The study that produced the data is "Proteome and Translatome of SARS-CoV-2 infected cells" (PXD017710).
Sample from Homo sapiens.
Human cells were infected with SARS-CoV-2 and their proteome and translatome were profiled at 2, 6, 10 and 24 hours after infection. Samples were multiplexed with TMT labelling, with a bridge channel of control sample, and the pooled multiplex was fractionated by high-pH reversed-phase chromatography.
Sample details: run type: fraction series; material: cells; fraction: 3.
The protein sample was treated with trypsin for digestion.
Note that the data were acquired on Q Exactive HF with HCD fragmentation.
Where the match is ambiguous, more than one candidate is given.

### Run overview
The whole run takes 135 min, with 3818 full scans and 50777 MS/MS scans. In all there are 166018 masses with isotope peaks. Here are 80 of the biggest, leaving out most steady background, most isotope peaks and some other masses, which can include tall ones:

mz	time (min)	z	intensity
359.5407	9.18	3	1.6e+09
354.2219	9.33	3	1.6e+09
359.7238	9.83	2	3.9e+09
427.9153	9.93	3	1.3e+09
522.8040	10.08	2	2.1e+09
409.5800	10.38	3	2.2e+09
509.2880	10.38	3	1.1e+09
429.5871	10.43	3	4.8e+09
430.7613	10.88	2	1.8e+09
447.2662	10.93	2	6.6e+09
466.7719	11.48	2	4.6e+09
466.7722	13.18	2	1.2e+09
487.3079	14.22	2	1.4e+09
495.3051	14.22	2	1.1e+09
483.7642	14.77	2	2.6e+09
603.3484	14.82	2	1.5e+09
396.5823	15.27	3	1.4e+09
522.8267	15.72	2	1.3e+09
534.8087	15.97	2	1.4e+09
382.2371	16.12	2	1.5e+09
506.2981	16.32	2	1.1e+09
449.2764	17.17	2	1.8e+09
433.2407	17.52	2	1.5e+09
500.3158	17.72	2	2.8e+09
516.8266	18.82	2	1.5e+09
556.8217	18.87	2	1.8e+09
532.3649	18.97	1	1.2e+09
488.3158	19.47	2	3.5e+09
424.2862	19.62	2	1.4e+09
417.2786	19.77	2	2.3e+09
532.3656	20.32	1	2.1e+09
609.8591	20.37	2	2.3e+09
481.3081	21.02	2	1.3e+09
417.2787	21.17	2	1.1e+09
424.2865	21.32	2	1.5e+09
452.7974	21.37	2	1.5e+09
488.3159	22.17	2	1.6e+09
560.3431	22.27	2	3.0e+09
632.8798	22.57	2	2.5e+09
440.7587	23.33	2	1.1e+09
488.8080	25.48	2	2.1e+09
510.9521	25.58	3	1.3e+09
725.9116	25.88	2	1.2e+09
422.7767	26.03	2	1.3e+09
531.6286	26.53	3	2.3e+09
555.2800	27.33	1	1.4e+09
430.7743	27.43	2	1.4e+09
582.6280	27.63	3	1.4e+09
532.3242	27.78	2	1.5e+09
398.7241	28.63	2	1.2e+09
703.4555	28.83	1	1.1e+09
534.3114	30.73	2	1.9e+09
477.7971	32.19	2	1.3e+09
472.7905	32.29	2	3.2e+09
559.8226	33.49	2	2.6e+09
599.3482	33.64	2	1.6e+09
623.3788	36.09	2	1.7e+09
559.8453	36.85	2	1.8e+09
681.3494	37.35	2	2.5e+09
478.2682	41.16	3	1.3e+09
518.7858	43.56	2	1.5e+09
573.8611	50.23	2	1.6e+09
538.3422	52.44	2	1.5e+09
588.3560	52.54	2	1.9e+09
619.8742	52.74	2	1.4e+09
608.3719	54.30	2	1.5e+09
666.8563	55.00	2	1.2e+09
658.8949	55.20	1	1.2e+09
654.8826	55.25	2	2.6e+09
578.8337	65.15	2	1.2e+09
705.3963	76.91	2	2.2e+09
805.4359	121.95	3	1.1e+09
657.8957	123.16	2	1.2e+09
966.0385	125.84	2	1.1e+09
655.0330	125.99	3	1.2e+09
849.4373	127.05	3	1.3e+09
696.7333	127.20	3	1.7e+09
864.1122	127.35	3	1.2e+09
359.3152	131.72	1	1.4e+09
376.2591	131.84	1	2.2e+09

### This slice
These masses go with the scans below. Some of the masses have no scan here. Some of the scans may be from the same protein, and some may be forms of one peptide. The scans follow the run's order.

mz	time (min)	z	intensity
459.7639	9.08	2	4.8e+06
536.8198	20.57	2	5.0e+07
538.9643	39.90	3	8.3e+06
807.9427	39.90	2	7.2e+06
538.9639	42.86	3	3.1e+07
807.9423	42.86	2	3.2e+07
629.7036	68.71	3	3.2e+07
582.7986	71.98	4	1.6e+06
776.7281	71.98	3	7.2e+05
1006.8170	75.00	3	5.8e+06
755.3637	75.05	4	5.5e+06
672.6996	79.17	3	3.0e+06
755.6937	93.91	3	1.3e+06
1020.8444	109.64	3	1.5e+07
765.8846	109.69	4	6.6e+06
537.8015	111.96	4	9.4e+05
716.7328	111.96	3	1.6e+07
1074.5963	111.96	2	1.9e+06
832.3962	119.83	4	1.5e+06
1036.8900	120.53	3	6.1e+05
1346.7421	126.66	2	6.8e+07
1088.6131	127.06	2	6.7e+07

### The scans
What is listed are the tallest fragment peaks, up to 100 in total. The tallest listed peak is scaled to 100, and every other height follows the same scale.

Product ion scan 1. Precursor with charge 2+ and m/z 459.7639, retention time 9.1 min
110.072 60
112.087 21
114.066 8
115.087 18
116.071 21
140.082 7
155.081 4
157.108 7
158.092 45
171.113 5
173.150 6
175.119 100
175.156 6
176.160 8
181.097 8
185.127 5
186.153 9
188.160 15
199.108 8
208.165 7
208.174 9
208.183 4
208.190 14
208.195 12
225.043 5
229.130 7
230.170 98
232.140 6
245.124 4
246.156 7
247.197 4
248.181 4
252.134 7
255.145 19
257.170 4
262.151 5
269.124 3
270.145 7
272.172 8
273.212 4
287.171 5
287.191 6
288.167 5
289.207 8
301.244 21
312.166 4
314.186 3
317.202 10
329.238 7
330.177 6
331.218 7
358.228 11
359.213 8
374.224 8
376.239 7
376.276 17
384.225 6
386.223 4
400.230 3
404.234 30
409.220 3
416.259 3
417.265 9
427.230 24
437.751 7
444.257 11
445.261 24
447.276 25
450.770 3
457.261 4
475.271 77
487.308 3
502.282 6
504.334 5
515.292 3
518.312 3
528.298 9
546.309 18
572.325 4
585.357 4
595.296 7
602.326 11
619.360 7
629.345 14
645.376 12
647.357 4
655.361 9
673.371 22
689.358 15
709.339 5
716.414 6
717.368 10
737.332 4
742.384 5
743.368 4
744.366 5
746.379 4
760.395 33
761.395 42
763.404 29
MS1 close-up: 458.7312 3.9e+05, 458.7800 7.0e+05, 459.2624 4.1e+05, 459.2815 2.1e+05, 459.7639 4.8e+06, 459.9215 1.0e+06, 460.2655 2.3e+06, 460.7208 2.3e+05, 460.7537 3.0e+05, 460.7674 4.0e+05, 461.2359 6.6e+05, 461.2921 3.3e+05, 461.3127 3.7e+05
Match: (+229.16)-SSAPTAR (prob. 0.95)
From: Pre-mRNA-processing factor 6 (PRPF6, O94906)
Peak identities:
* 175.119 = y1
* 246.156 = y2
* 444.257 = y4
* 515.292 = y5
* 602.326 = y6
* 317.202 = b1
* 404.234 = b2
* 475.271 = b3
* 572.325 = b4
* 673.371 = b5
* 157.108 = y1-H2O
* 158.092 = y1-NH3
* 229.130 = y2-NH3
* 330.177 = y3-NH3
* 427.230 = y4-NH3
* 386.223 = b2-H2O
* 457.261 = b3-H2O
* 655.361 = b5-H2O
* 289.207 = a1
* 376.239 = a2
* 447.276 = a3
* 645.376 = a5
* 252.134 = int. APT-H2O
* 270.145 = int. APT
* 112.087 = imm(R-NH3)
* 230.170 = tag ion

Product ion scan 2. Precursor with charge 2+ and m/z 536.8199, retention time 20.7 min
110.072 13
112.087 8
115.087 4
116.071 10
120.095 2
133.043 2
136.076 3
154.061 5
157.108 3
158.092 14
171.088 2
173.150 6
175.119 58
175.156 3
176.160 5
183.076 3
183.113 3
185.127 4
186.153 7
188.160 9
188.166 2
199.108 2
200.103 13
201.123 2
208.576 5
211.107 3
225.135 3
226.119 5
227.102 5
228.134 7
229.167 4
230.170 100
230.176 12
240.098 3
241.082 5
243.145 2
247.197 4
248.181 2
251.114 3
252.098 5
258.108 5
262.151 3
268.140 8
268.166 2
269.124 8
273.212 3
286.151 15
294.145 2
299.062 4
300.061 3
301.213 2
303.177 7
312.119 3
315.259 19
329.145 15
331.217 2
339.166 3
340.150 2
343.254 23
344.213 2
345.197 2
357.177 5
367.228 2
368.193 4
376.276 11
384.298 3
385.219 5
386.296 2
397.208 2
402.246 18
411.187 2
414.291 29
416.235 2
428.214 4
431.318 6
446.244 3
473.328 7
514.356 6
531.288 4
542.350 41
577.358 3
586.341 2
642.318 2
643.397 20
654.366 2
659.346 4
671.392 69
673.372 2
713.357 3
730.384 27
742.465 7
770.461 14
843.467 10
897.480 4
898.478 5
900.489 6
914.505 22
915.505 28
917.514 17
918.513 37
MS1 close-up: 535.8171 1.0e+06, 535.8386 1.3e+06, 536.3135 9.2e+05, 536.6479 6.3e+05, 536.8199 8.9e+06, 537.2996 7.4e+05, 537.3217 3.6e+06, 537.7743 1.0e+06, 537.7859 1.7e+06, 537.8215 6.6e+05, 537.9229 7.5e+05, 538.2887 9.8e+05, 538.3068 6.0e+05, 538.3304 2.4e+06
Match: (+229.16)-IAQEVQR (prob. 0.99)
From: Negative elongation factor C/D (NELFCD, Q8IXH7)
Peak identities:
* 175.119 = y1
* 303.177 = y2
* 402.246 = y3
* 531.288 = y4
* 659.346 = y5
* 730.384 = y6
* 343.254 = b1
* 414.291 = b2
* 542.350 = b3
* 671.392 = b4
* 770.461 = b5
* 157.108 = y1-H2O
* 158.092 = y1-NH3
* 286.151 = y2-NH3
* 385.219 = y3-NH3
* 642.318 = y5-NH3
* 713.357 = y6-NH3
* 654.366 = b4-NH3
* 315.259 = a1
* 386.296 = a2
* 514.356 = a3
* 643.397 = a4
* 742.465 = a5
* 329.145 = int. AQE
* 339.166 = int. QEV-H2O
* 357.177 = int. QEV
* 428.214 = int. AQEV
* 112.087 = imm(R-NH3)
* 230.170 = tag ion

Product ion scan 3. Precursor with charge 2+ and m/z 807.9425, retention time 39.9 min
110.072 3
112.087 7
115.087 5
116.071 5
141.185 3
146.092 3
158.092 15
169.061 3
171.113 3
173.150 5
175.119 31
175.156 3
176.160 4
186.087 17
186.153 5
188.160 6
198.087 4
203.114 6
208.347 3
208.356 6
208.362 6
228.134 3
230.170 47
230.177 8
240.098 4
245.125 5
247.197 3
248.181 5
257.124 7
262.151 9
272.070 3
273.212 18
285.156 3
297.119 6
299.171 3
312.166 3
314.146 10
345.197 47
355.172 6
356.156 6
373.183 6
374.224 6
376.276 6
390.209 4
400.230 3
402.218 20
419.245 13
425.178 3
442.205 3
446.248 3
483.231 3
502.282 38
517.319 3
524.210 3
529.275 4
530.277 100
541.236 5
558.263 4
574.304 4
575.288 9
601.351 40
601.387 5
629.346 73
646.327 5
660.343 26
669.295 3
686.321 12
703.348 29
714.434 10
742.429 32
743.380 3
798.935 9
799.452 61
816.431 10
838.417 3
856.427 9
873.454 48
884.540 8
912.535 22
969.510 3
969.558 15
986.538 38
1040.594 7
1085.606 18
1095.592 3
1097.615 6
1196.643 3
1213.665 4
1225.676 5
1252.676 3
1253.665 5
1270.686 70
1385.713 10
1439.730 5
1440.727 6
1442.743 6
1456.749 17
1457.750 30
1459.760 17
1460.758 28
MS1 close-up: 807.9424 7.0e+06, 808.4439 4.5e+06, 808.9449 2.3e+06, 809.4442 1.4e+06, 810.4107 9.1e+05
Match: (+229.16)-N(+0.98)GQVIGIGAGQQSR (prob. 0.99)
From: Bifunctional purine biosynthesis protein ATIC (ATIC, P31939)
Peak identities:
* 175.119 = y1
* 262.151 = y2
* 390.209 = y3
* 575.288 = y5
* 646.327 = y6
* 703.348 = y7
* 816.431 = y8
* 873.454 = y9
* 986.538 = y10
* 1085.606 = y11
* 1213.665 = y12
* 1270.686 = y13
* 345.197 = b1
* 402.218 = b2
* 530.277 = b3
* 629.346 = b4
* 742.429 = b5
* 799.452 = b6
* 912.535 = b7
* 969.558 = b8
* 1040.594 = b9
* 1097.615 = b10
* 1225.676 = b11
* 158.092 = y1-NH3
* 245.125 = y2-NH3
* 373.183 = y3-NH3
* 558.263 = y5-NH3
* 686.321 = y7-NH3
* 856.427 = y9-NH3
* 969.510 = y10-NH3
* 1196.643 = y12-NH3
* 1252.676 = y13-H2O
* 1253.665 = y13-NH3
* 374.224 = a2
* 502.282 = a3
* 601.351 = a4
* 714.434 = a5
* 884.540 = a7
* 798.935 = p-H2O++
* 171.113 = int. IG
* 186.087 = int. GQ
* 228.134 = int. QV
* 257.124 = int. QQ
* 285.156 = int. GQV
* 299.171 = int. GIGA
* 314.146 = int. GQQ
* 112.087 = imm(R-NH3)
* 230.170 = tag ion

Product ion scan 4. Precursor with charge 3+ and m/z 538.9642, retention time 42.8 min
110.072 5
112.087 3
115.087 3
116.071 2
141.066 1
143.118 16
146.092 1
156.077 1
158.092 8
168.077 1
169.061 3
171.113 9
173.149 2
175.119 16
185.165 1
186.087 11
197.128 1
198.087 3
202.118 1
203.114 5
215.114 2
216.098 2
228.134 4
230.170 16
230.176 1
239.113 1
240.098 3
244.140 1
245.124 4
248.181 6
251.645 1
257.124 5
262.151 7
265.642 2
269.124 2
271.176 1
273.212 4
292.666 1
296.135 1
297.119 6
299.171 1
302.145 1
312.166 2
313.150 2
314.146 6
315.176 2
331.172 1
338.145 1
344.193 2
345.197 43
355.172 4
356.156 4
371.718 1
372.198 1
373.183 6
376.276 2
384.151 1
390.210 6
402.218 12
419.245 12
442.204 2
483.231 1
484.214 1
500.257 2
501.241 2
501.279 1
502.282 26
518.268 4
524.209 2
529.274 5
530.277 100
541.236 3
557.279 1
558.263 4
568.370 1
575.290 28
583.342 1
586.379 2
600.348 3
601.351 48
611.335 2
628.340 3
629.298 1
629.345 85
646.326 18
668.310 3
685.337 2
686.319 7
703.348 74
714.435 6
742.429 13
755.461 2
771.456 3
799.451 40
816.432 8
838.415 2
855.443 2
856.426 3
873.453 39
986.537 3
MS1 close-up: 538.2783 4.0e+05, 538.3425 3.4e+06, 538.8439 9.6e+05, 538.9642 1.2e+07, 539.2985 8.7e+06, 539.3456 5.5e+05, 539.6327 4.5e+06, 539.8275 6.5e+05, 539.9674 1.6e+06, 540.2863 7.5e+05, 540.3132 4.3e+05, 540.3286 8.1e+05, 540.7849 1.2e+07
Same neutral mass as scan 3, in a different charge state, but 3 min later. Shared peaks include scan 3's y2, y3, y5, y6, y7, y8, y9 and y10.
Match: (+229.16)-N(+0.98)GQVIGIGAGQQSR (prob. 0.99)
From: Bifunctional purine biosynthesis protein ATIC (ATIC, P31939)
Peak identities:
* 175.119 = y1
* 262.151 = y2
* 390.210 = y3
* 518.268 = y4
* 575.290 = y5
* 646.326 = y6
* 703.348 = y7
* 816.432 = y8
* 873.453 = y9
* 986.537 = y10
* 345.197 = b1
* 402.218 = b2
* 530.277 = b3
* 629.345 = b4
* 742.429 = b5
* 799.451 = b6
* 158.092 = y1-NH3
* 244.140 = y2-H2O
* 245.124 = y2-NH3
* 372.198 = y3-H2O
* 373.183 = y3-NH3
* 500.257 = y4-H2O
* 501.241 = y4-NH3
* 557.279 = y5-H2O
* 558.263 = y5-NH3
* 629.298 = y6-NH3
* 685.337 = y7-H2O
* 686.319 = y7-NH3
* 855.443 = y9-H2O
* 856.426 = y9-NH3
* 611.335 = b4-H2O
* 502.282 = a3
* 601.351 = a4
* 714.435 = a5
* 771.456 = a6
* 143.118 = int. IG-CO
* 171.113 = int. IG
* 186.087 = int. GQ
* 198.087 = int. QS-H2O
* 216.098 = int. QS
* 228.134 = int. QV
* 257.124 = int. QQ
* 299.171 = int. GIGA
* 314.146 = int. GQQ
* 112.087 = imm(R-NH3)
* 230.170 = tag ion

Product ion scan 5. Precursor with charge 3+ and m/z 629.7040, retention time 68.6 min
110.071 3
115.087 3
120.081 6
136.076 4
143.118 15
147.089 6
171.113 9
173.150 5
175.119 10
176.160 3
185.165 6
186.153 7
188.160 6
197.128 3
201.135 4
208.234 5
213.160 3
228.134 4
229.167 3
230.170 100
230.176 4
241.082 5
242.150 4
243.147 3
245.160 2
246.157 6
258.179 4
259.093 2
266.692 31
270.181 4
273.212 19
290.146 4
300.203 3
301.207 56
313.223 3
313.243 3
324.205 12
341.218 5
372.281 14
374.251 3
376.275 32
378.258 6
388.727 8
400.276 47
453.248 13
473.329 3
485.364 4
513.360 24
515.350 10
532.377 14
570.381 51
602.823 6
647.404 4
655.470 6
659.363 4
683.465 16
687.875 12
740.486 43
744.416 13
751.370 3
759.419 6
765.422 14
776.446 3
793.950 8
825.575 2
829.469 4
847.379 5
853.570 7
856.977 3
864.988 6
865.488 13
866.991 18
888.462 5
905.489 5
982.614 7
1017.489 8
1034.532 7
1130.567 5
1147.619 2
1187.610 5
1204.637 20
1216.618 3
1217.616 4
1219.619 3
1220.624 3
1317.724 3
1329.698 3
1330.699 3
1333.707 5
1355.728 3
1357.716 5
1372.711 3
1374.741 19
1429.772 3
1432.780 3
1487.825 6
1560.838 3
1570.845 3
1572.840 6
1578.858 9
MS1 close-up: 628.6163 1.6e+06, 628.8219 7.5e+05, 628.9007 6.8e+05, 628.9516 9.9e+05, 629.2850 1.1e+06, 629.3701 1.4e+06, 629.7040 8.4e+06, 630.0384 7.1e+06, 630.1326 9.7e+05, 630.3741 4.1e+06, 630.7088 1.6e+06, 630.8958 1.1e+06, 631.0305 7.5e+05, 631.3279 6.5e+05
Match: (+229.16)-AVIGIGIEEEDRK(+229.16) (prob. 0.99)
From: Pre-mRNA-processing factor 6 (PRPF6, O94906)
Peak identities:
* 376.275 = y1
* 532.377 = y2
* 266.692 = y2++
* 647.404 = y3
* 324.205 = y3++
* 776.446 = y4
* 388.727 = y4++
* 905.489 = y5
* 453.248 = y5++
* 1034.532 = y6
* 1147.619 = y7
* 1204.637 = y8
* 602.823 = y8++
* 1317.724 = y9
* 659.363 = y9++
* 1374.741 = y10
* 687.875 = y10++
* 1487.825 = y11
* 744.416 = y11++
* 793.950 = y12++
* 301.207 = b1
* 400.276 = b2
* 513.360 = b3
* 570.381 = b4
* 683.465 = b5
* 740.486 = b6
* 853.570 = b7
* 982.614 = b8
* 1355.728 = b11
* 515.350 = y2-NH3
* 258.179 = y2-NH3++
* 759.419 = y4-NH3
* 888.462 = y5-NH3
* 1187.610 = y8-NH3
* 1357.716 = y10-NH3
* 273.212 = a1
* 372.281 = a2
* 485.364 = a3
* 655.470 = a5
* 825.575 = a7
* 143.118 = int. IG-CO
* 171.113 = int. IG
* 185.165 = int. VI-CO
* 213.160 = int. VI
* 228.134 = int. GIG
* 241.082 = int. EE-H2O
* 259.093 = int. EE
* 270.181 = int. VIG
* 341.218 = int. IGIG
* 230.170 = tag ion

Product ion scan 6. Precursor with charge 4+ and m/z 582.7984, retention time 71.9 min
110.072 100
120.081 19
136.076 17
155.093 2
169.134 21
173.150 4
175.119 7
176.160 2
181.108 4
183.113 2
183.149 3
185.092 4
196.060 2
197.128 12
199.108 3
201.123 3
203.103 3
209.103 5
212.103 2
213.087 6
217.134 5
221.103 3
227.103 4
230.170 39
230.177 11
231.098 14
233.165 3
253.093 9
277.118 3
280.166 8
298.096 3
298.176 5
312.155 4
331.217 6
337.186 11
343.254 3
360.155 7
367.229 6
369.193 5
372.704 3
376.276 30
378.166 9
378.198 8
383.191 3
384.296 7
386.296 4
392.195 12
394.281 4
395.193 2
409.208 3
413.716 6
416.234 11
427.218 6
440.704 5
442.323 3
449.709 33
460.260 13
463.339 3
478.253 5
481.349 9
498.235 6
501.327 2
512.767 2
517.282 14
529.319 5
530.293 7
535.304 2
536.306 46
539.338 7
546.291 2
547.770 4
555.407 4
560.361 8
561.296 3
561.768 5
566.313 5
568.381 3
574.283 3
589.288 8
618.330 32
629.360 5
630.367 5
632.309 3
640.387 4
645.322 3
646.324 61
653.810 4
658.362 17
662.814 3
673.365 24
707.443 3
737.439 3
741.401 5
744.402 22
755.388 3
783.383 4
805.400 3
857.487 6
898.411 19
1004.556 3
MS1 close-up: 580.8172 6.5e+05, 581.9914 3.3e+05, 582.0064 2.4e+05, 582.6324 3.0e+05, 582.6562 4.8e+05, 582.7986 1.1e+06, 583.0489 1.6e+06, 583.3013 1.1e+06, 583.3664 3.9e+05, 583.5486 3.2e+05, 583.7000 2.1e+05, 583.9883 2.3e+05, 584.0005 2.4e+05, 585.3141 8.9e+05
Match: (+229.16)-TEGEHDPVTEFIAHC(+57.02)K(+229.16) (prob. 0.99)
From: Negative elongation factor C/D (NELFCD, Q8IXH7)
Peak identities:
* 376.276 = y1
* 536.306 = y2
* 673.365 = y3
* 337.186 = y3++
* 744.402 = y4
* 372.704 = y4++
* 857.487 = y5
* 1004.556 = y6
* 331.217 = b1
* 460.260 = b2
* 517.282 = b3
* 646.324 = b4
* 783.383 = b5
* 392.195 = b5++
* 898.411 = b6
* 449.709 = b6++
* 498.235 = b7++
* 547.770 = b8++
* 662.814 = b10++
* 383.191 = b5-H2O++
* 440.704 = b6-H2O++
* 589.288 = b9-H2O++
* 653.810 = b10-H2O++
* 618.330 = a4
* 755.388 = a5
* 169.134 = int. PV-CO
* 181.108 = int. AH-CO
* 183.113 = int. VT-H2O
* 185.092 = int. DP-CO
* 197.128 = int. PV
* 201.123 = int. VT
* 203.103 = int. TE-CO
* 209.103 = int. AH
* 213.087 = int. DP
* 231.098 = int. TE
* 253.093 = int. HD
* 277.118 = int. EF
* 280.166 = int. PVT-H2O
* 298.096 = int. HC(+57.02)
* 298.176 = int. PVT
* 312.155 = int. DPV
* 360.155 = int. TEF-H2O
* 378.166 = int. TEF
* 427.218 = int. PVTE
* 574.283 = int. PVTEF
* 110.072 = imm(H)
* 120.081 = imm(F)
* 230.170 = tag ion

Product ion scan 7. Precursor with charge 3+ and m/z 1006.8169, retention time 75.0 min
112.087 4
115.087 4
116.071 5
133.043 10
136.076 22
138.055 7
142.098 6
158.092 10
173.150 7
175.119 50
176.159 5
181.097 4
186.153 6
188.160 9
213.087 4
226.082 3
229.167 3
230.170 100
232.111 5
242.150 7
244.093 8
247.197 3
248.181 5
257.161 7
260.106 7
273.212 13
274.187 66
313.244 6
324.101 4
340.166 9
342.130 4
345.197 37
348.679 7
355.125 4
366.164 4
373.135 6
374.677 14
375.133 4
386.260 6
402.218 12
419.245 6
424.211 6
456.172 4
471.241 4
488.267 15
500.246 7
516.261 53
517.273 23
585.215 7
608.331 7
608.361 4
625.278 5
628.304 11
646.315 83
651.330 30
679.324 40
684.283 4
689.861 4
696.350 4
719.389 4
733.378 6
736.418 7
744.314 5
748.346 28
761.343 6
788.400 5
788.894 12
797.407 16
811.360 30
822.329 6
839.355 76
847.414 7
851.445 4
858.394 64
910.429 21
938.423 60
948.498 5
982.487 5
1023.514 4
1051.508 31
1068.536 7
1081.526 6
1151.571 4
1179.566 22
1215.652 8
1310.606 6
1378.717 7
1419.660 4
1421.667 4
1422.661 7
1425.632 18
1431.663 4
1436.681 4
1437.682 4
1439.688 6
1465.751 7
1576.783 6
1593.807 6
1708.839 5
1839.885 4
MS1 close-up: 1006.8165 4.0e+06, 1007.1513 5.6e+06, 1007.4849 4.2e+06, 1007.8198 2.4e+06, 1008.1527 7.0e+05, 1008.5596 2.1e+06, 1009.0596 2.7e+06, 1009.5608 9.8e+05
Match: (+229.16)-N(+0.98)GNYC(+57.02)VLQMDQSYK(+229.16)PDENEVR (prob. 0.99)
From: Bifunctional purine biosynthesis protein ATIC (ATIC, P31939)
Peak identities:
* 175.119 = y1
* 274.187 = y2
* 517.273 = y4
* 646.315 = y5
* 761.343 = y6
* 858.394 = y7
* 1215.652 = y8
* 608.331 = y8++
* 1378.717 = y9
* 689.861 = y9++
* 1465.751 = y10
* 733.378 = y10++
* 1593.807 = y11
* 797.407 = y11++
* 1708.839 = y12
* 1839.885 = y13
* 345.197 = b1
* 402.218 = b2
* 516.261 = b3
* 679.324 = b4
* 839.355 = b5
* 938.423 = b6
* 1051.508 = b7
* 1179.566 = b8
* 1310.606 = b9
* 1425.632 = b10
* 1422.661 = b20++
* 158.092 = y1-NH3
* 257.161 = y2-NH3
* 500.246 = y4-NH3
* 628.304 = y5-H2O
* 744.314 = y6-NH3
* 1576.783 = y11-NH3
* 788.400 = y11-H2O++
* 788.894 = y11-NH3++
* 822.329 = b5-NH3
* 488.267 = a3
* 651.330 = a4
* 811.360 = a5
* 910.429 = a6
* 1023.514 = a7
* 1151.571 = a8
* 213.087 = int. PD
* 232.111 = int. C(+57.02)V-CO
* 242.150 = int. LQ
* 244.093 = int. DQ
* 260.106 = int. C(+57.02)V
* 324.101 = int. YC(+57.02)
* 342.130 = int. PDE
* 355.125 = int. ENE-H2O
* 373.135 = int. ENE
* 375.133 = int. QMD
* 456.172 = int. PDEN
* 585.215 = int. PDENE
* 608.361 = int. SYK(+229.16)
* 684.283 = int. PDENEV
* 736.418 = int. QSYK(+229.16)
* 112.087 = imm(R-NH3)
* 133.043 = imm(C(cam))
* 136.076 = imm(Y)
* 230.170 = tag ion

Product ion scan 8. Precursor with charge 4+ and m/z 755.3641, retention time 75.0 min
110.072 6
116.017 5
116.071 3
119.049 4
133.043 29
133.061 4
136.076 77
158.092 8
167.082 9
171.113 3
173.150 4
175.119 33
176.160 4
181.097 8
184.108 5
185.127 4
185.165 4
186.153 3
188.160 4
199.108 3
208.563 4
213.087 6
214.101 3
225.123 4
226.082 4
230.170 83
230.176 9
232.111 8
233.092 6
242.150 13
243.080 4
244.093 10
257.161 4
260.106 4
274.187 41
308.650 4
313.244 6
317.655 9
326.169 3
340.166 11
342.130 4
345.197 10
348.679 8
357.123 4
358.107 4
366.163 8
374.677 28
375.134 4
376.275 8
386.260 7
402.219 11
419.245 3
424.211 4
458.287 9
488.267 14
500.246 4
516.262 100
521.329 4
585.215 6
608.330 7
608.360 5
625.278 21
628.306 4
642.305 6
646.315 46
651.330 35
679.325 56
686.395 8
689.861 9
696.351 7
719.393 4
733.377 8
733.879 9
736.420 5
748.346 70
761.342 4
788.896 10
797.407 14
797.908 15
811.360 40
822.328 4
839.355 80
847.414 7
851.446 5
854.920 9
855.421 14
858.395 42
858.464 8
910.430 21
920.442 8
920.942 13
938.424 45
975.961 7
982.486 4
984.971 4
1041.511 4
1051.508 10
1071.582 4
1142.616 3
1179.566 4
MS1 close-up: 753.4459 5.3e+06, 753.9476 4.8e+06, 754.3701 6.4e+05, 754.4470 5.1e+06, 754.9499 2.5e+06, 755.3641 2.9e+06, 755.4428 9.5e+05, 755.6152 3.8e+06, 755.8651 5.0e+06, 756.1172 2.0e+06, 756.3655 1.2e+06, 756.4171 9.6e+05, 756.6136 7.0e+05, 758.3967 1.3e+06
Same neutral mass as scan 7, at another charge and at about the same time. Recurring here: that scan's y2, y5, y6, y7, y8++, y9++, y10++ and y11++.
Match: (+229.16)-N(+0.98)GNYC(+57.02)VLQMDQSYK(+229.16)PDENEVR (prob. 0.99)
From: Bifunctional purine biosynthesis protein ATIC (ATIC, P31939)
Peak identities:
* 175.119 = y1
* 274.187 = y2
* 646.315 = y5
* 761.342 = y6
* 858.395 = y7
* 608.330 = y8++
* 689.861 = y9++
* 733.377 = y10++
* 797.407 = y11++
* 854.920 = y12++
* 920.442 = y13++
* 345.197 = b1
* 402.219 = b2
* 516.262 = b3
* 679.325 = b4
* 839.355 = b5
* 938.424 = b6
* 1051.508 = b7
* 1179.566 = b8
* 158.092 = y1-NH3
* 257.161 = y2-NH3
* 500.246 = y4-NH3
* 628.306 = y5-H2O
* 788.896 = y11-NH3++
* 975.961 = y14-NH3++
* 822.328 = b5-NH3
* 488.267 = a3
* 651.330 = a4
* 811.360 = a5
* 910.430 = a6
* 213.087 = int. PD
* 232.111 = int. C(+57.02)V-CO
* 242.150 = int. LQ
* 244.093 = int. DQ
* 260.106 = int. C(+57.02)V
* 342.130 = int. PDE
* 375.134 = int. QMD
* 521.329 = int. YK(+229.16)
* 585.215 = int. PDENE
* 608.360 = int. SYK(+229.16)
* 736.420 = int. QSYK(+229.16)
* 133.043 = imm(C(cam))
* 136.076 = imm(Y)
* 230.170 = tag ion
* 733.879 = y10++ M+1
* 797.908 = y11++ M+1
* 855.421 = y12++ M+1
* 920.942 = y13++ M+1

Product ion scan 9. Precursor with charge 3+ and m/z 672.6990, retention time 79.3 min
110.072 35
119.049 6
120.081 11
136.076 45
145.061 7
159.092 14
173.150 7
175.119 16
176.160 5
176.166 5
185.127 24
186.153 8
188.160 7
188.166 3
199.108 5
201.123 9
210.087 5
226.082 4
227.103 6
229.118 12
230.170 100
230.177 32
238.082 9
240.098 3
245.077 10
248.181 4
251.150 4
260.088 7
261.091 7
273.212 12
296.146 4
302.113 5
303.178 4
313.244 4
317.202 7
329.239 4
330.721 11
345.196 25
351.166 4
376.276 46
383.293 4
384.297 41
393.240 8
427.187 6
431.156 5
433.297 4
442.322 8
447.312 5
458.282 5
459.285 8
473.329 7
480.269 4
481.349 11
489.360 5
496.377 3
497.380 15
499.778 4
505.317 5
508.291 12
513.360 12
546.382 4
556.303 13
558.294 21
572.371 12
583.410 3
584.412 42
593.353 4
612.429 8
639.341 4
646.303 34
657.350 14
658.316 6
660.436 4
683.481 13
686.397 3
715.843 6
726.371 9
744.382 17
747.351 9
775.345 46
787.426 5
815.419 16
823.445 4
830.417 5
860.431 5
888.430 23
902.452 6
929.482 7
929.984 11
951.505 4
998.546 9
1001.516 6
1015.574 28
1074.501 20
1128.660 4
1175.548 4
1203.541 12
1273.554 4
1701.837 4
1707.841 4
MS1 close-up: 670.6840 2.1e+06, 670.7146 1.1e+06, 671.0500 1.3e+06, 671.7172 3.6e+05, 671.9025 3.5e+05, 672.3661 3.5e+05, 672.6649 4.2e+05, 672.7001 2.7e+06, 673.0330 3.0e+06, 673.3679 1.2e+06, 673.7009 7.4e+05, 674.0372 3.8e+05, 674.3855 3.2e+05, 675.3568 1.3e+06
Match: (+229.16)-DWDEIIPEEQRK(+229.16) (prob. 0.99)
From: Chromodomain-helicase-DNA-binding protein 2 (CHD2, O14647)
Peak identities:
* 376.276 = y1
* 660.436 = y3
* 330.721 = y3++
* 1015.574 = y6
* 508.291 = y6++
* 1128.660 = y7
* 345.196 = b1
* 646.303 = b3
* 775.345 = b4
* 888.430 = b5
* 1001.516 = b6
* 998.546 = y6-NH3
* 499.778 = y6-NH3++
* 317.202 = a1
* 747.351 = a4
* 860.431 = a5
* 431.156 = int. WDE
* 159.092 = imm(W)
* 230.170 = tag ion

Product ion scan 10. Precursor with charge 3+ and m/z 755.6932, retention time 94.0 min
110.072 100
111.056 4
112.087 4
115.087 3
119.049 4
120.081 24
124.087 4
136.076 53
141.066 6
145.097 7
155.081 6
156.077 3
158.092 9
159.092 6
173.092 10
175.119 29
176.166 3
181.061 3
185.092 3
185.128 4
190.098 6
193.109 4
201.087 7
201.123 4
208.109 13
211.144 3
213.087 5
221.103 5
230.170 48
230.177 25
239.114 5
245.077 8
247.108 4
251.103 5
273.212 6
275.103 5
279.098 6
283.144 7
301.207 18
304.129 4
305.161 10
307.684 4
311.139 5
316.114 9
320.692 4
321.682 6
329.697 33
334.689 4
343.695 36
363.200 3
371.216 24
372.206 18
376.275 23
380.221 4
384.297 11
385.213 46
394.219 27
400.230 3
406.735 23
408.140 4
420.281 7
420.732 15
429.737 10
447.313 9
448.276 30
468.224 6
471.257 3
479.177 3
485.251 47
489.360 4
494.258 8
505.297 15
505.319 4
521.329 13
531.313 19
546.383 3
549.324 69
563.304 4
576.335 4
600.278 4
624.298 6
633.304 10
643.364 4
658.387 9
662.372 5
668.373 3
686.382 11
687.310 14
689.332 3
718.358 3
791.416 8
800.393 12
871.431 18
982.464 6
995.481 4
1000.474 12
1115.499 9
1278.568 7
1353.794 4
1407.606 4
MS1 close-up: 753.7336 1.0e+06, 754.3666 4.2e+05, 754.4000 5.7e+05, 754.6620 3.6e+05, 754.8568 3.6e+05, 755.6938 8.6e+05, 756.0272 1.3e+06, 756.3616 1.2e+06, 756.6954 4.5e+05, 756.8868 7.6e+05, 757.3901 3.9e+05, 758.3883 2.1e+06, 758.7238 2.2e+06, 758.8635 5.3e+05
Match: (+229.16)-AFTHTAQ(+0.98)YDEAISDYFR (prob. 0.99)
From: Bifunctional purine biosynthesis protein ATIC (ATIC, P31939)
Peak identities:
* 175.119 = y1
* 485.251 = y3
* 600.278 = y4
* 687.310 = y5
* 800.393 = y6
* 871.431 = y7
* 1000.474 = y8
* 1115.499 = y9
* 1278.568 = y10
* 1407.606 = y11
* 301.207 = b1
* 448.276 = b2
* 549.324 = b3
* 686.382 = b4
* 343.695 = b4++
* 394.219 = b5++
* 429.737 = b6++
* 494.258 = b7++
* 633.304 = b9++
* 158.092 = y1-NH3
* 305.161 = y2-NH3
* 468.224 = y3-NH3
* 982.464 = y8-H2O
* 531.313 = b3-H2O
* 668.373 = b4-H2O
* 334.689 = b4-H2O++
* 385.213 = b5-H2O++
* 420.732 = b6-H2O++
* 624.298 = b9-H2O++
* 273.212 = a1
* 420.281 = a2
* 521.329 = a3
* 658.387 = a4
* 145.097 = int. TA-CO
* 155.081 = int. TA-H2O
* 173.092 = int. TA
* 185.128 = int. AI
* 201.087 = int. AQ(+0.98)
* 201.123 = int. IS
* 221.103 = int. TH-H2O
* 239.114 = int. TH
* 245.077 = int. DE
* 251.103 = int. YD-CO
* 279.098 = int. YD
* 283.144 = int. YF-CO
* 311.139 = int. YF
* 316.114 = int. DEA
* 408.140 = int. Q(+0.98)YD
* 479.177 = int. AQ(+0.98)YD
* 110.072 = imm(H)
* 112.087 = imm(R-NH3)
* 120.081 = imm(F)
* 136.076 = imm(Y)
* 230.170 = tag ion

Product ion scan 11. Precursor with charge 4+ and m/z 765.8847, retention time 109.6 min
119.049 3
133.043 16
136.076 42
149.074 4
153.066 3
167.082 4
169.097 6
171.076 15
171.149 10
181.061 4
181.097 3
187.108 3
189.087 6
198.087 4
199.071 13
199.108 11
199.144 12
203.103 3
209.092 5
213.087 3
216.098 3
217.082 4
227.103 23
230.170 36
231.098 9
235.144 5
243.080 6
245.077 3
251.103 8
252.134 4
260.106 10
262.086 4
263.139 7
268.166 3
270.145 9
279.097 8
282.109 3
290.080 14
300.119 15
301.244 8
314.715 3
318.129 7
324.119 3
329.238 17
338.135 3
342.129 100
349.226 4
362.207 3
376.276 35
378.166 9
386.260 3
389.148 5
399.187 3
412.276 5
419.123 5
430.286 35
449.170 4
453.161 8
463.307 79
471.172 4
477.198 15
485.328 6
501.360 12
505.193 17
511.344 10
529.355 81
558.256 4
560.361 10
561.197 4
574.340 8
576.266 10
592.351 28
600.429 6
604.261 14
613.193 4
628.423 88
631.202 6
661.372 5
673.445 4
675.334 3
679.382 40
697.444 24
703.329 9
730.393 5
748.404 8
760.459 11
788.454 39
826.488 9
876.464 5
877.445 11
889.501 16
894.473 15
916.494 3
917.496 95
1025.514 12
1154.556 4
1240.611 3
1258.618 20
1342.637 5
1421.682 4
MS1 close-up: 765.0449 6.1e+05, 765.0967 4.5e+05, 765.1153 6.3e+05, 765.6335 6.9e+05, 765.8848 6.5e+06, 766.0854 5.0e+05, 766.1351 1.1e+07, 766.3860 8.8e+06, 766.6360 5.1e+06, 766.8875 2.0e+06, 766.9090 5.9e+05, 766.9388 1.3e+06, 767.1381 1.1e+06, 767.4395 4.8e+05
Match: (+229.16)-VTVVC(+57.02)EPEDYVVVSTEMQSSESK(+229.16) (prob. 0.99)
From: Bifunctional purine biosynthesis protein ATIC (ATIC, P31939)
Peak identities:
* 376.276 = y1
* 463.307 = y2
* 592.351 = y3
* 679.382 = y4
* 894.473 = y6
* 1025.514 = y7
* 1154.556 = y8
* 1342.637 = y10
* 329.238 = b1
* 430.286 = b2
* 529.355 = b3
* 628.423 = b4
* 788.454 = b5
* 917.496 = b6
* 1258.618 = b9
* 1421.682 = b10
* 574.340 = y3-H2O
* 661.372 = y4-H2O
* 748.404 = y5-H2O
* 876.464 = y6-H2O
* 877.445 = y6-NH3
* 412.276 = b2-H2O
* 511.344 = b3-H2O
* 1240.611 = b9-H2O
* 301.244 = a1
* 501.360 = a3
* 600.429 = a4
* 760.459 = a5
* 889.501 = a6
* 169.097 = int. VS-H2O
* 171.076 = int. ST-H2O
* 171.149 = int. VV-CO
* 187.108 = int. VS
* 189.087 = int. ST
* 198.087 = int. QS-H2O
* 199.071 = int. SE-H2O
* 199.108 = int. EP-CO
* 199.144 = int. VV
* 203.103 = int. TE-CO
* 209.092 = int. EP-H2O
* 213.087 = int. TE-H2O
* 216.098 = int. QS
* 217.082 = int. SE
* 227.103 = int. EP
* 231.098 = int. TE
* 235.144 = int. YV-CO
* 245.077 = int. ED
* 251.103 = int. DY-CO
* 260.106 = int. VC(+57.02)
* 262.086 = int. C(+57.02)E-CO
* 263.139 = int. YV
* 279.097 = int. DY
* 290.080 = int. C(+57.02)E
* 300.119 = int. STE-H2O
* 318.129 = int. STE
* 324.119 = int. PED-H2O
* 342.129 = int. PED
* 362.207 = int. YVV
* 378.166 = int. DYV
* 389.148 = int. VC(+57.02)E
* 449.170 = int. STEM
* 471.172 = int. EPED
* 505.193 = int. PEDY
* 604.261 = int. PEDYV
* 703.329 = int. PEDYVV
* 133.043 = imm(C(cam))
* 136.076 = imm(Y)
* 230.170 = tag ion

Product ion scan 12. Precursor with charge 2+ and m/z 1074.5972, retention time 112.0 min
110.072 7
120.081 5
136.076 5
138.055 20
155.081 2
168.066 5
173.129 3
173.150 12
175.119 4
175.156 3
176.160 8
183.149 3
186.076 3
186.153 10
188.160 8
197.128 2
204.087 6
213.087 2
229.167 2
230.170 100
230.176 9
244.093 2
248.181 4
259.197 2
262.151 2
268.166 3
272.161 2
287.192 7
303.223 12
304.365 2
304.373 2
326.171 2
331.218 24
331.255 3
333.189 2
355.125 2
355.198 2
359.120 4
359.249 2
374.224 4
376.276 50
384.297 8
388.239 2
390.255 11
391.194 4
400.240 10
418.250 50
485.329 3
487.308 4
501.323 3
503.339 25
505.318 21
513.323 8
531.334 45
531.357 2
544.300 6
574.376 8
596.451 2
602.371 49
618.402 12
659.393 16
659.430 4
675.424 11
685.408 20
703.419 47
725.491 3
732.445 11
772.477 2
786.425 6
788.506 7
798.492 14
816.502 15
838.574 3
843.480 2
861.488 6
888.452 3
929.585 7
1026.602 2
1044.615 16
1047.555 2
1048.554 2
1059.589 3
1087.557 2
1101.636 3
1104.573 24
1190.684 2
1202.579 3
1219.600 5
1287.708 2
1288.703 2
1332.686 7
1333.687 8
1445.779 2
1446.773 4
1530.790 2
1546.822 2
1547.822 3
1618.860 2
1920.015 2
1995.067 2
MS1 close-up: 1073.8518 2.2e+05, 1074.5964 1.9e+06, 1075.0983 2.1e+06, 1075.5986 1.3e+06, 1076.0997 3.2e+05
Match: (+229.16)-TSLATILDGGEENLEK(+229.16) (prob. 0.99)
From: Negative elongation factor C/D (NELFCD, Q8IXH7)
Peak identities:
* 376.276 = y1
* 505.318 = y2
* 618.402 = y3
* 732.445 = y4
* 861.488 = y5
* 1047.555 = y7
* 1104.573 = y8
* 1219.600 = y9
* 1332.686 = y10
* 1445.779 = y11
* 1546.822 = y12
* 331.218 = b1
* 418.250 = b2
* 531.334 = b3
* 602.371 = b4
* 703.419 = b5
* 816.502 = b6
* 929.585 = b7
* 1044.615 = b8
* 1101.636 = b9
* 1287.708 = b11
* 1530.790 = b13
* 359.249 = y1-NH3
* 487.308 = y2-H2O
* 843.480 = y5-H2O
* 1202.579 = y9-NH3
* 400.240 = b2-H2O
* 513.323 = b3-H2O
* 685.408 = b5-H2O
* 798.492 = b6-H2O
* 1026.602 = b8-H2O
* 303.223 = a1
* 390.255 = a2
* 503.339 = a3
* 574.376 = a4
* 675.424 = a5
* 788.506 = a6
* 244.093 = int. EN
* 272.161 = int. SLA
* 359.120 = int. DGGE
* 230.170 = tag ion
* 1048.554 = y7 M+1
* 1288.703 = b11 M+1
* 1333.687 = y10 M+1
* 1547.822 = y12 M+1

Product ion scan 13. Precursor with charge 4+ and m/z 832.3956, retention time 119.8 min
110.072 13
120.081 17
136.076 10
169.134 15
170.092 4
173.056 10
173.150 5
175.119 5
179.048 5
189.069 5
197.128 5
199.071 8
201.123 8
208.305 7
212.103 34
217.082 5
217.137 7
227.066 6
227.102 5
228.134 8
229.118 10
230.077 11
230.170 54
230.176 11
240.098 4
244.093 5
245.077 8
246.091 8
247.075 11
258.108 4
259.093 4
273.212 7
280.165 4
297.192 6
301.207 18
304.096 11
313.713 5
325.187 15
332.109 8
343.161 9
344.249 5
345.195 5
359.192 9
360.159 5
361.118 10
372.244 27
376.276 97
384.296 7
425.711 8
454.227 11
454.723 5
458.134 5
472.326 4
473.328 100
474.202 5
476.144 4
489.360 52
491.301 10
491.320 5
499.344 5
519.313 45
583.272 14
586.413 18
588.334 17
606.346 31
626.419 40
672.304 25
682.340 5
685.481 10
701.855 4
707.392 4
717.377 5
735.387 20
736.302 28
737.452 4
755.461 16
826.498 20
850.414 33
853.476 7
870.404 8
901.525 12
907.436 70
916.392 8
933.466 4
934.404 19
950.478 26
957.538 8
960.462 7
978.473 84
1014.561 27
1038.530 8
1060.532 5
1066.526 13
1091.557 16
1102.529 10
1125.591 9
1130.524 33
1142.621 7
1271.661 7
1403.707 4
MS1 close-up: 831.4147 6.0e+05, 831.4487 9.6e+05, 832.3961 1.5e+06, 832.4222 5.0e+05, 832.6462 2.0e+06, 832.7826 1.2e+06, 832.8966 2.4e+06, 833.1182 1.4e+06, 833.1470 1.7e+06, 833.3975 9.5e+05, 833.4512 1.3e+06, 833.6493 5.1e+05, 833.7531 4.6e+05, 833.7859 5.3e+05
Match: (+229.16)-AAFSEDGALMDGGMDLNMEQGMAEHLK(+229.16) (prob. 0.99)
From: Transmembrane protein 208 (TMEM208, Q9BTX3)
Peak identities:
* 376.276 = y1
* 489.360 = y2
* 626.419 = y3
* 313.713 = y3++
* 755.461 = y4
* 826.498 = y5
* 957.538 = y6
* 1014.561 = y7
* 1142.621 = y8
* 1271.661 = y9
* 701.855 = y10++
* 301.207 = b1
* 372.244 = b2
* 519.313 = b3
* 606.346 = b4
* 735.387 = b5
* 850.414 = b6
* 907.436 = b7
* 978.473 = b8
* 1091.557 = b9
* 737.452 = y4-H2O
* 1125.591 = y8-NH3
* 588.334 = b4-H2O
* 717.377 = b5-H2O
* 960.462 = b8-H2O
* 273.212 = a1
* 344.249 = a2
* 491.320 = a3
* 707.392 = a5
* 950.478 = a8
* 173.056 = int. DG
* 189.069 = int. GM
* 199.071 = int. SE-H2O
* 201.123 = int. DL-CO
* 217.082 = int. SE
* 227.066 = int. ED-H2O
* 228.134 = int. LN
* 229.118 = int. DL
* 230.077 = int. DGG
* 240.098 = int. EQ-H2O
* 244.093 = int. DGA
* 245.077 = int. ED
* 246.091 = int. NM
* 247.075 = int. MD
* 258.108 = int. EQ
* 304.096 = int. MDG
* 332.109 = int. SED
* 343.161 = int. DLN
* 360.159 = int. LMD
* 361.118 = int. MDGG
* 474.202 = int. MDLN
* 110.072 = imm(H)
* 120.081 = imm(F)
* 230.170 = tag ion

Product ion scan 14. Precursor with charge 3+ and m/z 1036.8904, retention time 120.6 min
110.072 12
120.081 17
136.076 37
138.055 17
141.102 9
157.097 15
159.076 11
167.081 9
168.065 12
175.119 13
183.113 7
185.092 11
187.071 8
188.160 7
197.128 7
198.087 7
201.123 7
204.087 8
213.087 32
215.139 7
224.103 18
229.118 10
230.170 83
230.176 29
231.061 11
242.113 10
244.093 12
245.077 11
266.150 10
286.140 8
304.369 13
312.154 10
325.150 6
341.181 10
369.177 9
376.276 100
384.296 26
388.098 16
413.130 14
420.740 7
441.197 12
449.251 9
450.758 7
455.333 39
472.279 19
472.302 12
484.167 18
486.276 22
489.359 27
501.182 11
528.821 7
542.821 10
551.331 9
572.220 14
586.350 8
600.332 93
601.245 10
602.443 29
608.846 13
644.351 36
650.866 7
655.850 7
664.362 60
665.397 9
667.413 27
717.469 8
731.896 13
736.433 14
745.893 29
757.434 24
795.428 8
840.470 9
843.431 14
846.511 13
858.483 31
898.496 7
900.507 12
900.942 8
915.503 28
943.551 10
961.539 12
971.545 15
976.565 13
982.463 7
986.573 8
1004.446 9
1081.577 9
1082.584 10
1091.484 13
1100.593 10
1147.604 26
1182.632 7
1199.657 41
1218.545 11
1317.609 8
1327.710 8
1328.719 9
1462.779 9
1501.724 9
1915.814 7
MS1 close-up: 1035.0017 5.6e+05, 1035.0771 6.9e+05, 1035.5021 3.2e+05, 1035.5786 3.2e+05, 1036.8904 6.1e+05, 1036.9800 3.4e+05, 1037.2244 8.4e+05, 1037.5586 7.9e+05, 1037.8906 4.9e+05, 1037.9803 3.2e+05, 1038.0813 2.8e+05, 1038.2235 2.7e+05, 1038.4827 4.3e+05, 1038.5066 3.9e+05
Match: (+229.16)-RAEISNAIDQYVTGTIGEDEDLIK(+229.16) (prob. 0.99)
From: Bifunctional purine biosynthesis protein ATIC (ATIC, P31939)
Peak identities:
* 376.276 = y1
* 489.359 = y2
* 602.443 = y3
* 717.469 = y4
* 846.511 = y5
* 961.539 = y6
* 1147.604 = y8
* 586.350 = b3
* 900.507 = b6
* 450.758 = b6++
* 971.545 = b7
* 486.276 = b7++
* 542.821 = b8++
* 1199.657 = b9
* 600.332 = b9++
* 1327.710 = b10
* 664.362 = b10++
* 745.893 = b11++
* 795.428 = b12++
* 1182.632 = b9-NH3
* 655.850 = b10-NH3++
* 943.551 = a7
* 136.076 = imm(Y)
* 230.170 = tag ion
* 1328.719 = b10 M+1

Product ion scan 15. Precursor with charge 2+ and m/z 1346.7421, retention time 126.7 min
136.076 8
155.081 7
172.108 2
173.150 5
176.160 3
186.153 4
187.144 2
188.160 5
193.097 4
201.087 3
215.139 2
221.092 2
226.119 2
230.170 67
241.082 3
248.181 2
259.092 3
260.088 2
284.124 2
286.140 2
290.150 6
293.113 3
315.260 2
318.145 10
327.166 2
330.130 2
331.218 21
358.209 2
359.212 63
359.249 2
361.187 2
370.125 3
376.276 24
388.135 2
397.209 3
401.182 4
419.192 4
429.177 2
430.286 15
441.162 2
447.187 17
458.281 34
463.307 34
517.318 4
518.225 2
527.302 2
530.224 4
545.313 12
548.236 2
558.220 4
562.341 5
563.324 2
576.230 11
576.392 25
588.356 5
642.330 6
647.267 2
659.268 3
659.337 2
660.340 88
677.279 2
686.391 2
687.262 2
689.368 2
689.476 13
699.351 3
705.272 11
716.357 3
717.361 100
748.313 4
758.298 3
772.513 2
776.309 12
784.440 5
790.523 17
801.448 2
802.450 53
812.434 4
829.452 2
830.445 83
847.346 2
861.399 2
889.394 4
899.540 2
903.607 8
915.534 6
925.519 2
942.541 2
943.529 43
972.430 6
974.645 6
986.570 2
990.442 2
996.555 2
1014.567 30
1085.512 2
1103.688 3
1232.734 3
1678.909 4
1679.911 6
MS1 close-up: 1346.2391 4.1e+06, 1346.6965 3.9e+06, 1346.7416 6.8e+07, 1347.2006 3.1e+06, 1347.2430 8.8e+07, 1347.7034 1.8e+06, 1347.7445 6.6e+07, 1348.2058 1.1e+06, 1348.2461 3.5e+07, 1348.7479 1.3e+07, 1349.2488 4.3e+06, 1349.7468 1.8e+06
Match: (+229.16)-EVSDGIIAPGYEEEALTILSK(+229.16) (prob. 0.99)
From: Bifunctional purine biosynthesis protein ATIC (ATIC, P31939)
Peak identities:
* 376.276 = y1
* 463.307 = y2
* 576.392 = y3
* 689.476 = y4
* 790.523 = y5
* 903.607 = y6
* 974.645 = y7
* 1103.688 = y8
* 1232.734 = y9
* 1678.909 = y13
* 359.212 = b1
* 458.281 = b2
* 545.313 = b3
* 660.340 = b4
* 717.361 = b5
* 830.445 = b6
* 943.529 = b7
* 1014.567 = b8
* 359.249 = y1-NH3
* 772.513 = y5-H2O
* 527.302 = b3-H2O
* 642.330 = b4-H2O
* 699.351 = b5-H2O
* 812.434 = b6-H2O
* 925.519 = b7-H2O
* 996.555 = b8-H2O
* 331.218 = a1
* 430.286 = a2
* 517.318 = a3
* 689.368 = a5
* 802.450 = a6
* 915.534 = a7
* 986.570 = a8
* 155.081 = int. PG
* 187.144 = int. LT-CO
* 193.097 = int. GY-CO
* 201.087 = int. EA
* 215.139 = int. LT
* 221.092 = int. GY
* 226.119 = int. APG
* 241.082 = int. EE-H2O
* 259.092 = int. EE
* 260.088 = int. SDG
* 286.140 = int. DGI
* 293.113 = int. YE
* 318.145 = int. PGY
* 330.130 = int. EEA
* 370.125 = int. EEE-H2O
* 388.135 = int. EEE
* 447.187 = int. PGYE
* 576.230 = int. PGYEE
* 705.272 = int. PGYEEE
* 136.076 = imm(Y)
* 230.170 = tag ion
* 1679.911 = y13 M+1

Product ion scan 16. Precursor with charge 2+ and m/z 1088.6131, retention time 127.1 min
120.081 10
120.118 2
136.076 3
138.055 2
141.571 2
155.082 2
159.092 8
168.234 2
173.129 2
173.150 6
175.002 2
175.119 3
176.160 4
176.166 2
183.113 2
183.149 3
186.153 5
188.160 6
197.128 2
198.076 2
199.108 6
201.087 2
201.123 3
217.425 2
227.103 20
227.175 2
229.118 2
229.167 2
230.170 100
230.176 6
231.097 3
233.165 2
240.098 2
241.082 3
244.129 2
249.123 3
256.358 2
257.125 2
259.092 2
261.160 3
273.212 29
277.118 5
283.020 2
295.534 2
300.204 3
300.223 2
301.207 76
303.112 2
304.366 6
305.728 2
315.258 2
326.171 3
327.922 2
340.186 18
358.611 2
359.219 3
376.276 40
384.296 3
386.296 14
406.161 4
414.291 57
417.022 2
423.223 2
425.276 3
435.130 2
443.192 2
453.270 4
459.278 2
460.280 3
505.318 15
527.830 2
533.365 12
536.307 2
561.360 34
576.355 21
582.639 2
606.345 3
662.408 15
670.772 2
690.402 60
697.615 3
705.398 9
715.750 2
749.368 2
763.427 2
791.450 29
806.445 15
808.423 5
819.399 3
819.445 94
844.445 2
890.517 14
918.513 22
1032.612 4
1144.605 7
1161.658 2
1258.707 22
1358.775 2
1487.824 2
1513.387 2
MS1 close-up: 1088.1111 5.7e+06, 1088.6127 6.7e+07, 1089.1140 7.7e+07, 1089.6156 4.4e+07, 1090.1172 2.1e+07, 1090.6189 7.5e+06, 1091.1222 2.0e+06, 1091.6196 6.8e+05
Match: (+229.16)-ALFEEVPELLTEAEK(+229.16) (prob. 0.99)
From: Bifunctional purine biosynthesis protein ATIC (ATIC, P31939)
Peak identities:
* 376.276 = y1
* 505.318 = y2
* 576.355 = y3
* 705.398 = y4
* 806.445 = y5
* 1032.612 = y7
* 1161.658 = y8
* 1258.707 = y9
* 301.207 = b1
* 414.291 = b2
* 561.360 = b3
* 690.402 = b4
* 819.445 = b5
* 918.513 = b6
* 1144.605 = b8
* 273.212 = a1
* 386.296 = a2
* 533.365 = a3
* 662.408 = a4
* 791.450 = a5
* 890.517 = a6
* 197.128 = int. VP
* 199.108 = int. PE-CO
* 201.087 = int. EA
* 201.123 = int. EV-CO
* 227.103 = int. PE
* 227.175 = int. LL
* 229.118 = int. EV
* 231.097 = int. TE
* 233.165 = int. LF-CO
* 241.082 = int. EE-H2O
* 249.123 = int. FE-CO
* 259.092 = int. EE
* 261.160 = int. LF
* 277.118 = int. FE
* 326.171 = int. EVP
* 340.186 = int. PEL
* 406.161 = int. FEE
* 453.270 = int. PELL
* 120.081 = imm(F)
* 230.170 = tag ion

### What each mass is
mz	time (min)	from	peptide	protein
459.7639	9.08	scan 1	(+229.16)-SSAPTAR	PRPF6
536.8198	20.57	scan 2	(+229.16)-IAQEVQR	NELFCD
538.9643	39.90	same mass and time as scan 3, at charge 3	(+229.16)-N(+0.98)GQVIGIGAGQQSR	ATIC
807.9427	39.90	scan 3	(+229.16)-N(+0.98)GQVIGIGAGQQSR	ATIC
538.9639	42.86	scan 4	(+229.16)-N(+0.98)GQVIGIGAGQQSR	ATIC
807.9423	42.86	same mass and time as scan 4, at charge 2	(+229.16)-N(+0.98)GQVIGIGAGQQSR	ATIC
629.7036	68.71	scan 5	(+229.16)-AVIGIGIEEEDRK(+229.16)	PRPF6
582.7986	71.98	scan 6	(+229.16)-TEGEHDPVTEFIAHC(+57.02)K(+229.16)	NELFCD
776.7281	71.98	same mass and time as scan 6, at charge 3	(+229.16)-TEGEHDPVTEFIAHC(+57.02)K(+229.16)	NELFCD
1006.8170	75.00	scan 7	(+229.16)-N(+0.98)GNYC(+57.02)VLQMDQSYK(+229.16)PDENEVR	ATIC
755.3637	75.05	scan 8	(+229.16)-N(+0.98)GNYC(+57.02)VLQMDQSYK(+229.16)PDENEVR	ATIC
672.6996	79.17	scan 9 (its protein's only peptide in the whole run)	(+229.16)-DWDEIIPEEQRK(+229.16)	CHD2 (rests on one peptide)
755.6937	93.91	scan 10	(+229.16)-AFTHTAQ(+0.98)YDEAISDYFR	ATIC
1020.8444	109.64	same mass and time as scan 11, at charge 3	(+229.16)-VTVVC(+57.02)EPEDYVVVSTEMQSSESK(+229.16)	ATIC
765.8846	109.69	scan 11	(+229.16)-VTVVC(+57.02)EPEDYVVVSTEMQSSESK(+229.16)	ATIC
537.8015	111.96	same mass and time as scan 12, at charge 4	(+229.16)-TSLATILDGGEENLEK(+229.16)	NELFCD
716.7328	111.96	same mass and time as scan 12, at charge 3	(+229.16)-TSLATILDGGEENLEK(+229.16)	NELFCD
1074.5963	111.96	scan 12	(+229.16)-TSLATILDGGEENLEK(+229.16)	NELFCD
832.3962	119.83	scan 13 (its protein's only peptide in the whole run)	(+229.16)-AAFSEDGALMDGGMDLNMEQGMAEHLK(+229.16)	TMEM208 (rests on one peptide)
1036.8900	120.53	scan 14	(+229.16)-RAEISNAIDQYVTGTIGEDEDLIK(+229.16)	ATIC
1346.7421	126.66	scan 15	(+229.16)-EVSDGIIAPGYEEEALTILSK(+229.16)	ATIC
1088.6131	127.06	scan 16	(+229.16)-ALFEEVPELLTEAEK(+229.16)	ATIC

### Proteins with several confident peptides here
- Scans 1 and 5: 2 peptides of Pre-mRNA-processing factor 6 (PRPF6, O94906). These scans cover residues 528-540 and 670-676 of its 941 residues.
- Scans 2, 6 and 12: 3 peptides of Negative elongation factor C/D (NELFCD, Q8IXH7). These scans cover residues 207-222, 261-267 and 568-583 of its 590 residues.
- Scans 3, 4, 7, 8, 10, 11, 14, 15 and 16: 7 peptides of Bifunctional purine biosynthesis protein ATIC (ATIC, P31939). These scans cover residues 142-164, 178-194, 336-356, 359-379, 438-451, 484-507 and 510-524 of its 592 residues.